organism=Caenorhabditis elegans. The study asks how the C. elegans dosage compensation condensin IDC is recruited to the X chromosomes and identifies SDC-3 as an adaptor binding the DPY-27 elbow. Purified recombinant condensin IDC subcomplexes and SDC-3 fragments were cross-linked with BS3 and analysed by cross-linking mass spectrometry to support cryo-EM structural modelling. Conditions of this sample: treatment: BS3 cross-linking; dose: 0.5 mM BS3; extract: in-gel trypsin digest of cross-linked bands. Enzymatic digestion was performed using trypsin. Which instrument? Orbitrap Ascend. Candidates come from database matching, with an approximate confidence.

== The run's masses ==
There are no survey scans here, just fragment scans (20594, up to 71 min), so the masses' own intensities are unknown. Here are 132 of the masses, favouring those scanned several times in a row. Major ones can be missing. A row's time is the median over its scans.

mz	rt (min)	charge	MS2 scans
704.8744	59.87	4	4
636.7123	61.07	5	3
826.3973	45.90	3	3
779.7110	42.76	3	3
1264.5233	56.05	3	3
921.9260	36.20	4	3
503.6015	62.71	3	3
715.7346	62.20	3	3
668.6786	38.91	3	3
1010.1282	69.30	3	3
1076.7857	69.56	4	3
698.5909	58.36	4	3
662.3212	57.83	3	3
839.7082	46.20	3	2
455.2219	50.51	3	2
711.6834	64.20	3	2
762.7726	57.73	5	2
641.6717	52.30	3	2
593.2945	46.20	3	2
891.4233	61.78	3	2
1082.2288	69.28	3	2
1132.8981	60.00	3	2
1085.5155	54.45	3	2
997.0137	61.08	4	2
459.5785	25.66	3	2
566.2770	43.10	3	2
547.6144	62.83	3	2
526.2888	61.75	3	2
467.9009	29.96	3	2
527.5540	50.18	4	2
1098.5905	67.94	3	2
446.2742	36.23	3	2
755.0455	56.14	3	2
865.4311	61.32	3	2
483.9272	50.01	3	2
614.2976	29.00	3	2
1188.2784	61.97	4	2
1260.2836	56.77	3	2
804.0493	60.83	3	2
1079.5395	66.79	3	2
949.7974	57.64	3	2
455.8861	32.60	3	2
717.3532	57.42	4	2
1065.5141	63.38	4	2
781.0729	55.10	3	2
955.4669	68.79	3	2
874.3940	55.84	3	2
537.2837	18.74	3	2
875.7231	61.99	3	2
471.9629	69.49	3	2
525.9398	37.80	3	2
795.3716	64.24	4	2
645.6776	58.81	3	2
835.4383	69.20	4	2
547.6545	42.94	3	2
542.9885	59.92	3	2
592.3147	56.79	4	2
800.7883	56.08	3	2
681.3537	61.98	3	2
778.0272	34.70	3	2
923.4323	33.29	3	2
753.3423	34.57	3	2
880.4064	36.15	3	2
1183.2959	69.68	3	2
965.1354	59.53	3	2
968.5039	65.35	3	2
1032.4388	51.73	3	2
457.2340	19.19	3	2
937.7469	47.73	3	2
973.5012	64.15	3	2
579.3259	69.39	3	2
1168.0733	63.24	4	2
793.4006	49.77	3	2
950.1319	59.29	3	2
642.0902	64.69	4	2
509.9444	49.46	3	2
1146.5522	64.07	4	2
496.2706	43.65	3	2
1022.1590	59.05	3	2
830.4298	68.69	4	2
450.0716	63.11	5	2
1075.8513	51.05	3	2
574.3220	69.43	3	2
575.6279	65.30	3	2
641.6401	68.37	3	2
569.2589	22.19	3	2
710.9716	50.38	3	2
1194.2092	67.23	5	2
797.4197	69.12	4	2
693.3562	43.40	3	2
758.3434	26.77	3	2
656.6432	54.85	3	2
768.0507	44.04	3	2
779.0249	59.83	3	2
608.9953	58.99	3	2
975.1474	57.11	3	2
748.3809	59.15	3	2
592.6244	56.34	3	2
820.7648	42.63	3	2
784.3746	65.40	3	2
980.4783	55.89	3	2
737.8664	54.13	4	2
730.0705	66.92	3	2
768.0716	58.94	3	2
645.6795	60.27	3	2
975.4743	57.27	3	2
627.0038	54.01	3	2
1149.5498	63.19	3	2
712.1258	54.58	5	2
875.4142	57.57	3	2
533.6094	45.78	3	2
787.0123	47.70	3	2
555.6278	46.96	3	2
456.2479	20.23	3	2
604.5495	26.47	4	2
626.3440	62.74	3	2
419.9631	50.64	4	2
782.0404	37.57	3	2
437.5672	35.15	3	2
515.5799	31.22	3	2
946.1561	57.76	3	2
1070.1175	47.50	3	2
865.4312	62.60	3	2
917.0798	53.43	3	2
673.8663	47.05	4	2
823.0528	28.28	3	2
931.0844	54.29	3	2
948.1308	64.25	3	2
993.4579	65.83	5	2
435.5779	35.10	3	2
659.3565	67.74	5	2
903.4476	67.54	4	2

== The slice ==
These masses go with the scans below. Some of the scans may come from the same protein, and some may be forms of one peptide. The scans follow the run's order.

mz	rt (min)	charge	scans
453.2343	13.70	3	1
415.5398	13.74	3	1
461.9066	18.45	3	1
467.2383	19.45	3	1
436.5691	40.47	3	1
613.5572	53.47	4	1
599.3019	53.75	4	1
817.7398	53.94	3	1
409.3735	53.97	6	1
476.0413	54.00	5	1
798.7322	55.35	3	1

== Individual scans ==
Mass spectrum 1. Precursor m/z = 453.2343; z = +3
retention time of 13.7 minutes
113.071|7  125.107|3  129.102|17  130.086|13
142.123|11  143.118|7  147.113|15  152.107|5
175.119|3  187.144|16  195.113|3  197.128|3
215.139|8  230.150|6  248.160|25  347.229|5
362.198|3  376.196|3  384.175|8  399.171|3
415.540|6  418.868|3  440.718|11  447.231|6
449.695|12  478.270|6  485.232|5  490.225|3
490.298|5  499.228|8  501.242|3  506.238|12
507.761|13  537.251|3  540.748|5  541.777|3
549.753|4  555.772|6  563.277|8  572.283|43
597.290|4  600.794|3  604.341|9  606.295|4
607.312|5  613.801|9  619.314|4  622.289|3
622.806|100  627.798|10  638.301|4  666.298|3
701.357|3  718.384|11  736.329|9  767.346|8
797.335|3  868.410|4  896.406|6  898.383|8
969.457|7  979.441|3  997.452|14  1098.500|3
ID: LTENRHEMVTK 0.99
Fragment assignments: 129.102 = y1-H2O; 130.086 = y1-NH3; 147.113 = y1; 187.144 = a2; 197.128 = b2-H2O; 215.139 = b2; 230.150 = y2-H2O; 248.160 = y2; 347.229 = y3; 376.196 = b6^2; 415.540 = y10^3; 440.718 = b7^2; 447.231 = prec-H2O^3; 478.270 = y4; 501.242 = int TENR; 506.238 = b8^2; 507.761 = y8^2; 537.251 = int ENRH; 555.772 = b9^2; 563.277 = y9-H2O^2; 572.283 = y9^2; 606.295 = b10^2; 607.312 = y5; 613.801 = y10-H2O^2; 622.806 = y10^2

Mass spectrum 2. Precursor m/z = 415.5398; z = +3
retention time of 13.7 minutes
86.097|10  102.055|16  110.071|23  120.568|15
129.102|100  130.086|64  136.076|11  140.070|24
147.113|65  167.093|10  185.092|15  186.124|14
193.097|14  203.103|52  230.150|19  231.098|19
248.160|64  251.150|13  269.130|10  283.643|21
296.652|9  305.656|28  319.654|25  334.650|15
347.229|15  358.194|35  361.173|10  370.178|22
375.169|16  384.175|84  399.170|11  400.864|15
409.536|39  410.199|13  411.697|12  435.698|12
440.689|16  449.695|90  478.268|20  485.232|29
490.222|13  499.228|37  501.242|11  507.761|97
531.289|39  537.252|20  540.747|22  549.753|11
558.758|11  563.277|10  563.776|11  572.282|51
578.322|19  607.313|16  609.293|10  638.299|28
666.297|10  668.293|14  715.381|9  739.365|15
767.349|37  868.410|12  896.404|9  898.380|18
Against scan 1, the neutral mass is about 113.08 Da lighter. Recurring here: that scan's y1, y2, y3, y4, y5, y8^2 and y9^2. Moved by the same mass, divided by the ion's charge: scan 1's b6^2 to 319.654 (b5^2 here), b7^2 to 384.175 (b6^2 here), b8^2 to 449.695 (b7^2 here), b9^2 to 499.228 (b8^2 here), b10^2 to 549.753 (b9^2 here).
ID: TENRHEMVTK 0.99
Fragment assignments: 102.055 = E immonium; 110.071 = H immonium; 129.102 = y1-H2O; 130.086 = y1-NH3; 147.113 = y1; 203.103 = a2; 230.150 = y2-H2O; 231.098 = b2; 248.160 = y2; 319.654 = b5^2; 347.229 = y3; 375.169 = b6-H2O^2; 384.175 = b6^2; 409.536 = prec-H2O^3; 440.689 = b7-H2O^2; 449.695 = b7^2; 478.268 = y4; 490.222 = b8-H2O^2; 499.228 = b8^2; 501.242 = b4; 507.761 = y8^2; 537.252 = int ENRH; 540.747 = b9-H2O^2; 549.753 = b9^2; 563.277 = y9-H2O^2; 563.776 = y9-H2O^2 M+1; 572.282 = y9^2; 607.313 = y5; 638.299 = b5; 767.349 = b6; 898.380 = b7

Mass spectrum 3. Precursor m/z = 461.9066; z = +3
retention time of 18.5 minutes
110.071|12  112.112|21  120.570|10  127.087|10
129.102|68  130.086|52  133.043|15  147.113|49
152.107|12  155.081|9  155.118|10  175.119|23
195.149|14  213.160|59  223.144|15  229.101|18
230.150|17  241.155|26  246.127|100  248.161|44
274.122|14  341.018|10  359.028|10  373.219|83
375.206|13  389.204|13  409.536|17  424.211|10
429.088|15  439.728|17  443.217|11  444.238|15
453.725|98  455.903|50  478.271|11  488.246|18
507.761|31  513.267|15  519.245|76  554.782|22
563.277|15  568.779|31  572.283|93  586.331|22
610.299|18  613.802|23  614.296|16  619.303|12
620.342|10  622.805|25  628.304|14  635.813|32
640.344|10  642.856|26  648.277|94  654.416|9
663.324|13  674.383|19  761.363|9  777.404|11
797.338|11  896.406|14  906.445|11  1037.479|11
Compared with scan 1, the neutral mass is about 26.02 Da heavier. The peaks in common include that scan's y1, y2, y4, y8^2, y9^2 and y10^2. Shifted by that mass, divided by the ion's charge: that scan's b2 to 241.155, b6^2 to 389.204, b7^2 to 453.725, b8^2 to 519.245, b9^2 to 568.779.
ID: [Delta:H(2)C(2)]-LTENRHEMVTK 0.90
Fragment assignments: 110.071 = H immonium; 112.112 = a1; 129.102 = y1-H2O; 130.086 = y1-NH3; 147.113 = y1; 213.160 = a2; 223.144 = b2-H2O; 230.150 = y2-H2O; 241.155 = b2; 248.161 = y2; 389.204 = b6^2; 453.725 = b7^2; 455.903 = prec-H2O^3; 478.271 = y4; 507.761 = y8^2; 519.245 = b8^2; 563.277 = y9-H2O^2; 568.779 = b9^2; 572.283 = y9^2; 610.299 = b10-H2O^2; 613.802 = y10-H2O^2; 614.296 = y10-NH3^2; 619.303 = b10^2; 622.805 = y10^2; 640.344 = b5; 777.404 = b6; 906.445 = b7; 1037.479 = b8

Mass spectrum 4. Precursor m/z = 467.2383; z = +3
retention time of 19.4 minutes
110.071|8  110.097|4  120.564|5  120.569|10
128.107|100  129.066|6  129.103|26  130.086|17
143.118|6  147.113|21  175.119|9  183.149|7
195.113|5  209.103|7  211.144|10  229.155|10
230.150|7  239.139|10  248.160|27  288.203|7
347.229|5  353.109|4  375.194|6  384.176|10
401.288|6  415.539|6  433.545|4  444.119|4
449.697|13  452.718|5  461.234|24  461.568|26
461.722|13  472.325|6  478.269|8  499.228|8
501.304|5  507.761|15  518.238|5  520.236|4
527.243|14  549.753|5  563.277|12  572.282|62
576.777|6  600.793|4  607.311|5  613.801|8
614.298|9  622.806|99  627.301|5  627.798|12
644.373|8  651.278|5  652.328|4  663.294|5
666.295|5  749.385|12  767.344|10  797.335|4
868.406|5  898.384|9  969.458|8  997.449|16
Relative to scan 1, this peptide measures about 42.01 Da heavier. Shared peaks include scan 1's y2, y3, y4, y5, y8^2, y9^2, y10^2 and y10^3. Moved by the same mass, divided by the ion's charge: that scan's b7^2 to 461.722, b8^2 to 527.243, b9^2 to 576.777, b10^2 to 627.301.
ID: [Acetyl]-LTENRHEMVTK 0.85
Fragment assignments: 110.071 = H immonium; 128.107 = a1; 129.103 = y1-H2O; 130.086 = y1-NH3; 147.113 = y1; 229.155 = a2; 230.150 = y2-H2O; 239.139 = b2-H2O; 248.160 = y2; 347.229 = y3; 415.539 = y10^3; 452.718 = b7-H2O^2; 461.234 = prec-H2O^3; 461.568 = prec-H2O^3 M+1; 461.722 = b7^2; 478.269 = y4; 507.761 = y8^2; 518.238 = b8-H2O^2; 527.243 = b8^2; 563.277 = y9-H2O^2; 572.282 = y9^2; 576.777 = b9^2; 607.311 = y5; 613.801 = y10-H2O^2; 614.298 = y10-NH3^2; 622.806 = y10^2; 627.301 = b10^2

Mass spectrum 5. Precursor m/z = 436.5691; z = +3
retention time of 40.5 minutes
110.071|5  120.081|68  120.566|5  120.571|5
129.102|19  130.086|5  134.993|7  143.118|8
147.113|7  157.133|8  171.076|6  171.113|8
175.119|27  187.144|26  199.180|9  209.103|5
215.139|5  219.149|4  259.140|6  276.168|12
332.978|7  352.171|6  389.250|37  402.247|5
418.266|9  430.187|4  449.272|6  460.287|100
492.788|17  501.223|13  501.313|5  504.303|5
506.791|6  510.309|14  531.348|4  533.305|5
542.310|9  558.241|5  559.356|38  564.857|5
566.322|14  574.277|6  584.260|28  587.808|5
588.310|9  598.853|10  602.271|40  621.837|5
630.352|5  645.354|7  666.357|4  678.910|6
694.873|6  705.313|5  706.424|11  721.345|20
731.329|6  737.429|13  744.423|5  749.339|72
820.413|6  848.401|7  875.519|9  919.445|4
ID: [Acetyl]-RC[Carbamidomethyl]AATFVALTR 0.70
Fragment assignments: 120.081 = F immonium; 143.118 = int VA-CO; 171.113 = int VA; 175.119 = y1; 187.144 = int LT-CO; 215.139 = int LT; 259.140 = y2-NH3; 276.168 = y2; 389.250 = y3; 430.187 = b3; 460.287 = y4; 501.223 = b4; 559.356 = y5; 574.277 = a5; 584.260 = b5-H2O; 602.271 = b5; 706.424 = y6; 721.345 = a6; 731.329 = b6-H2O; 749.339 = b6; 820.413 = a7; 848.401 = b7; 919.445 = b8

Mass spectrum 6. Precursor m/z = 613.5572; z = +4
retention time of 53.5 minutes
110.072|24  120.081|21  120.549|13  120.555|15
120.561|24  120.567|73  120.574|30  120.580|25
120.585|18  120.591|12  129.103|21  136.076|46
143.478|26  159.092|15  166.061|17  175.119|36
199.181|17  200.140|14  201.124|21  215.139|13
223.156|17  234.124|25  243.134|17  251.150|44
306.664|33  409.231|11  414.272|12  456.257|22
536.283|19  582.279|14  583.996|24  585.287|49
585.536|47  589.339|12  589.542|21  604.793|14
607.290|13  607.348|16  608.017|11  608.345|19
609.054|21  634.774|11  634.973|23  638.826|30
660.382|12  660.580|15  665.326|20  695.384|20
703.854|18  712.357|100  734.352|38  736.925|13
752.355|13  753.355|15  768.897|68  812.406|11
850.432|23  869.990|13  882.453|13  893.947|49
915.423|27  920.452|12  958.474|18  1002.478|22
ID: IHGDLESYIFLH[Carbamidomethyl]ELDGDKHR 0.35; IHGDLESYIFLHELD[Carbamidomethyl]GDKHR 0.15; IHGDLESYIFLHE[Carbamidomethyl]LDGDKHR 0.15
Fragment assignments (top candidate): 110.072 = H immonium; 120.081 = F immonium; 136.076 = Y immonium; 175.119 = y1; 215.139 = int LE-CO; 223.156 = a2; 243.134 = int LE; 251.150 = b2; 306.664 = y5^2; 536.283 = b5; 582.279 = y9^2; 585.287 = y19^4; 585.536 = y19^4 M+1; 609.054 = prec-H2O^4; 638.826 = y10^2; 665.326 = b6; 703.854 = y11-NH3^2; 712.357 = y11^2; 734.352 = y18^3; 752.355 = b7; 768.897 = y12^2; 850.432 = y13^2; 893.947 = y14^2; 915.423 = b8; 920.452 = b15^2; 958.474 = y15^2

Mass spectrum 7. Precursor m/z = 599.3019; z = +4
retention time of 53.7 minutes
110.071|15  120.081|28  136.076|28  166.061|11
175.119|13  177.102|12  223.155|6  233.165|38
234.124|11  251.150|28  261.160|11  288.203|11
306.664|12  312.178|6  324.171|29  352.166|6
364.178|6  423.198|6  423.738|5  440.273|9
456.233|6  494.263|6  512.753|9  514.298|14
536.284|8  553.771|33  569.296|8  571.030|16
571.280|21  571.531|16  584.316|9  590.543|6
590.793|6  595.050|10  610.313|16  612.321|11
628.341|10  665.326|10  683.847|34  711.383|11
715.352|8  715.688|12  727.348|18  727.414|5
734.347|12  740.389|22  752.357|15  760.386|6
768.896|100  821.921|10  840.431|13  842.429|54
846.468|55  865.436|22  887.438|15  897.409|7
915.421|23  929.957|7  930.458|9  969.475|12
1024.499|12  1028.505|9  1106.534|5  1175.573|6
ID: IHGDLESYIFLHELDGDKHR 0.99
Fragment assignments: 110.071 = H immonium; 120.081 = F immonium; 136.076 = Y immonium; 175.119 = y1; 223.155 = a2; 233.165 = int IF-CO; 251.150 = b2; 261.160 = int IF; 306.664 = y5^2; 312.178 = y2; 364.178 = y6^2; 423.198 = b4; 440.273 = y3; 456.233 = y11^3; 536.284 = b5; 553.771 = y9^2; 571.030 = y19^4; 571.280 = y19^4 M+1; 571.531 = y19^4 M+2; 595.050 = prec-NH3^4; 610.313 = y10^2; 612.321 = y5; 665.326 = b6; 683.847 = y11^2; 715.352 = y18^3; 715.688 = y18^3 M+1; 727.348 = y6; 734.347 = b7-H2O; 740.389 = y12^2; 752.357 = b7; 821.921 = y13^2; 840.431 = y7; 865.436 = y14^2; 897.409 = b8-H2O; 915.421 = b8; 929.957 = y15^2; 930.458 = y15^2 M+1; 969.475 = y8; 1028.505 = b9; 1106.534 = y9; 1175.573 = b10

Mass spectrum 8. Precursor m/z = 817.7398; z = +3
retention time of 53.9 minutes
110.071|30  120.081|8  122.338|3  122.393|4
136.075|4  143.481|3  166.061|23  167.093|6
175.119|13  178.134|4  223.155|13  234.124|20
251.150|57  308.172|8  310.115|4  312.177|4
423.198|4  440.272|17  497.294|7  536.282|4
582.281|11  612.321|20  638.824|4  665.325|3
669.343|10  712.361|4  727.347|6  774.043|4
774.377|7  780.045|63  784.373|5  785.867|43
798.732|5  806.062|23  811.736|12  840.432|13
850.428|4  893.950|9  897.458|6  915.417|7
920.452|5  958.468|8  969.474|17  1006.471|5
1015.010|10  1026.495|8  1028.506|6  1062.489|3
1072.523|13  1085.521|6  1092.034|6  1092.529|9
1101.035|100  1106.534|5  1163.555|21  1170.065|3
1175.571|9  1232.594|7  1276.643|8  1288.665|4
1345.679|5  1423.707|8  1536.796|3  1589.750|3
ID: IHGDLESYIFLH[Carbamidomethyl]ELDGDKHR 0.50; IHGDLESYIFLHE[Carbamidomethyl]LDGDKHR 0.15
Fragment assignments (top candidate): 110.071 = H immonium; 120.081 = F immonium; 136.075 = Y immonium; 175.119 = y1; 223.155 = a2; 251.150 = b2; 308.172 = b3; 310.115 = int HGD; 312.177 = y2; 423.198 = b4; 440.272 = y3; 536.282 = b5; 582.281 = y9^2; 612.321 = y5; 638.824 = y10^2; 665.325 = b6; 712.361 = y11^2; 727.347 = y6; 780.045 = y19^3; 811.736 = prec-H2O^3; 840.432 = y7; 850.428 = y13^2; 893.950 = y14^2; 915.417 = b8; 920.452 = b15^2; 958.468 = y15^2; 969.474 = y8; 1006.471 = b17^2; 1015.010 = y16^2; 1028.506 = b9; 1072.523 = y17^2; 1092.034 = y18-H2O^2; 1092.529 = y18-NH3^2; 1101.035 = y18^2; 1163.555 = y9; 1175.571 = b10; 1276.643 = y10; 1288.665 = b11; 1423.707 = y11; 1536.796 = y12

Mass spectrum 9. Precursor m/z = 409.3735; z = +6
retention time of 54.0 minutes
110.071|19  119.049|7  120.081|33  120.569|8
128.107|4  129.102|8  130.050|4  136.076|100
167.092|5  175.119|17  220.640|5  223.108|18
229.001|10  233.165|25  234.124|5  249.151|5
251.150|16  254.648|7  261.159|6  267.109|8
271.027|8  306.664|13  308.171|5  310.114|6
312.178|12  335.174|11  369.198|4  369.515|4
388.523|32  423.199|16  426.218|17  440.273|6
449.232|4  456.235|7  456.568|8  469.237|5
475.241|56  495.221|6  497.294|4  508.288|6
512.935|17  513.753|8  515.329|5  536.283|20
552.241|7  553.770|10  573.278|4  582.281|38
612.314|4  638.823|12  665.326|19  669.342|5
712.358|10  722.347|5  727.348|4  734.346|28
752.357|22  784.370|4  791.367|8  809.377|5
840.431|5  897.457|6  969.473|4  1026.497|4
ID: IHGDLESYIFLHELDGDK[Carbamidomethyl]HR 0.30; IHGDLESYIFLHELDGDKH[Carbamidomethyl]R 0.30; IHGDLESYIFLHELDGD[Carbamidomethyl]KHR 0.10
Fragment assignments (top candidate): 110.071 = H immonium; 120.081 = F immonium; 136.076 = Y immonium; 175.119 = y1; 233.165 = int IF-CO; 249.151 = y3^2; 251.150 = b2; 261.159 = int IF; 267.109 = int HE; 306.664 = y4^2; 308.171 = b3; 310.114 = int HGD; 312.178 = y2; 335.174 = y5^2; 388.523 = y9^3; 423.199 = b4; 426.218 = y10^3; 449.232 = y7^2; 475.241 = y11^3; 495.221 = int HELD; 497.294 = y3; 508.288 = a5; 512.935 = y12^3; 513.753 = y8^2; 536.283 = b5; 573.278 = y9-H2O^2; 582.281 = y9^2; 638.823 = y10^2; 665.326 = b6; 669.342 = y5; 712.358 = y11^2; 752.357 = b7; 784.370 = y6; 897.457 = y7; 1026.497 = y8

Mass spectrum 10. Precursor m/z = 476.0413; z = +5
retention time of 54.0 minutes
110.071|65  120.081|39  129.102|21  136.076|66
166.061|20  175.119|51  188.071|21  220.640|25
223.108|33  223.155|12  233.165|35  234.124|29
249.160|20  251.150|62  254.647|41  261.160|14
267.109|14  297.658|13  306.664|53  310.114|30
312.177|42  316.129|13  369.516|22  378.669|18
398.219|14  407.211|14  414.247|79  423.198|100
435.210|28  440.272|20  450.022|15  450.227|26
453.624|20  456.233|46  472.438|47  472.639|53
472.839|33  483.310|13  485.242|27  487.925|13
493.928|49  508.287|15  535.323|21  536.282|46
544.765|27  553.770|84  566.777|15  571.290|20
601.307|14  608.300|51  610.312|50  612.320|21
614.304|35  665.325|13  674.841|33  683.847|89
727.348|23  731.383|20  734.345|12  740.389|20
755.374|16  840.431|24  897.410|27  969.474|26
Against scan 7, this peptide measures about 18.01 Da lighter. The peaks in common include that scan's y6, y7, y8, y9^2, y10^2, y11^2, y11^3 and y12^2. Shifted by that mass: that scan's b7 to 734.345, b8 to 897.410.
ID: IHGDLES[Dehydrated]YIFLHELDGDKHR 0.80
Fragment assignments: 110.071 = H immonium; 120.081 = F immonium; 136.076 = Y immonium; 175.119 = y1; 220.640 = y3^2; 223.155 = a2; 233.165 = int IF-CO; 251.150 = b2; 261.160 = int IF; 267.109 = int HE; 297.658 = y5-H2O^2; 306.664 = y5^2; 310.114 = int HGD; 312.177 = y2; 369.516 = y9^3; 398.219 = int FLH; 407.211 = y10^3; 423.198 = b4; 440.272 = y3; 456.233 = y11^3; 472.438 = prec-H2O^5; 472.639 = prec-NH3^5; 472.839 = prec-NH3^5 M+1; 485.242 = y8^2; 493.928 = y12^3; 508.287 = a5; 536.282 = b5; 544.765 = y9-H2O^2; 553.770 = y9^2; 571.290 = y14^3; 601.307 = y10-H2O^2; 610.312 = y10^2; 612.320 = y5; 614.304 = y15^3; 665.325 = b6; 674.841 = y11-H2O^2; 683.847 = y11^2; 727.348 = y6; 731.383 = y12-H2O^2; 734.345 = b7; 740.389 = y12^2; 840.431 = y7; 897.410 = b8; 969.474 = y8

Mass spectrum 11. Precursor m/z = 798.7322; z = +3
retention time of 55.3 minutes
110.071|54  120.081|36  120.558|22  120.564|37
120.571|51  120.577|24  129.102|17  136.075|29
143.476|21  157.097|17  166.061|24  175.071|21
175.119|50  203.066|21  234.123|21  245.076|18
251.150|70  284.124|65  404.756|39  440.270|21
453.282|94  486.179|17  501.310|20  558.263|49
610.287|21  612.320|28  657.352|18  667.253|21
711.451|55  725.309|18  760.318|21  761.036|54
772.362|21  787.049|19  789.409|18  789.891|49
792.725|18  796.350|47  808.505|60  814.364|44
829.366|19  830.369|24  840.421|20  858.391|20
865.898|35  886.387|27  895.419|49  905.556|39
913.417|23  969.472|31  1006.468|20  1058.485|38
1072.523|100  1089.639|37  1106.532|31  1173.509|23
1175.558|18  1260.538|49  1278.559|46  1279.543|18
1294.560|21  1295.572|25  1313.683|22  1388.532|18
The same neutral mass as scan 7, at another charge, but 2 min later. Shared peaks include scan 7's b2, b10, y1, y3, y5, y7, y8 and y9.
ID: IHGDLESYIFLHELDGDKHR 0.90
Fragment assignments: 110.071 = H immonium; 120.081 = F immonium; 136.075 = Y immonium; 175.119 = y1; 251.150 = b2; 440.270 = y3; 612.320 = y5; 761.036 = y19^3; 792.725 = prec-H2O^3; 840.421 = y7; 969.472 = y8; 1072.523 = y18^2; 1106.532 = y9; 1175.558 = b10

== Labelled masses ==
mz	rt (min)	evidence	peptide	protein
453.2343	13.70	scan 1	LTENRHEMVTK	capg-1
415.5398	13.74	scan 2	TENRHEMVTK	capg-1
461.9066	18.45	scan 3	[Delta:H(2)C(2)]-LTENRHEMVTK	capg-1
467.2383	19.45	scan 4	[Acetyl]-LTENRHEMVTK	capg-1
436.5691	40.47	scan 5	[Acetyl]-RC[Carbamidomethyl]AATFVALTR (uncertain)	capg-1, if the peptide is right
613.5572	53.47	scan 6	IHGDLESYIFLH[Carbamidomethyl]ELDGDKHR (only a guess)	capg-1, if the peptide is right
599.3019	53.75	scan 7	IHGDLESYIFLHELDGDKHR	capg-1
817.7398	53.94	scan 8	IHGDLESYIFLH[Carbamidomethyl]ELDGDKHR (only a guess)	capg-1, if the peptide is right
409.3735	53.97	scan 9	IHGDLESYIFLHELDGDK[Carbamidomethyl]HR (only a guess)	capg-1, if the peptide is right
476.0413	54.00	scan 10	IHGDLES[Dehydrated]YIFLHELDGDKHR (uncertain)	capg-1, if the peptide is right
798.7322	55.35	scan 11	IHGDLESYIFLHELDGDKHR	capg-1

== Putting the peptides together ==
- Scans 1, 2, 3, 4, 7 and 11: 3 peptides of Condensin complex subunit capg-1 (capg-1, G5EFJ4). These scans cover residues 910-920 and 992-1011 of its 1153 residues. Scans 5, 6, 8, 9 and 10 may belong here too.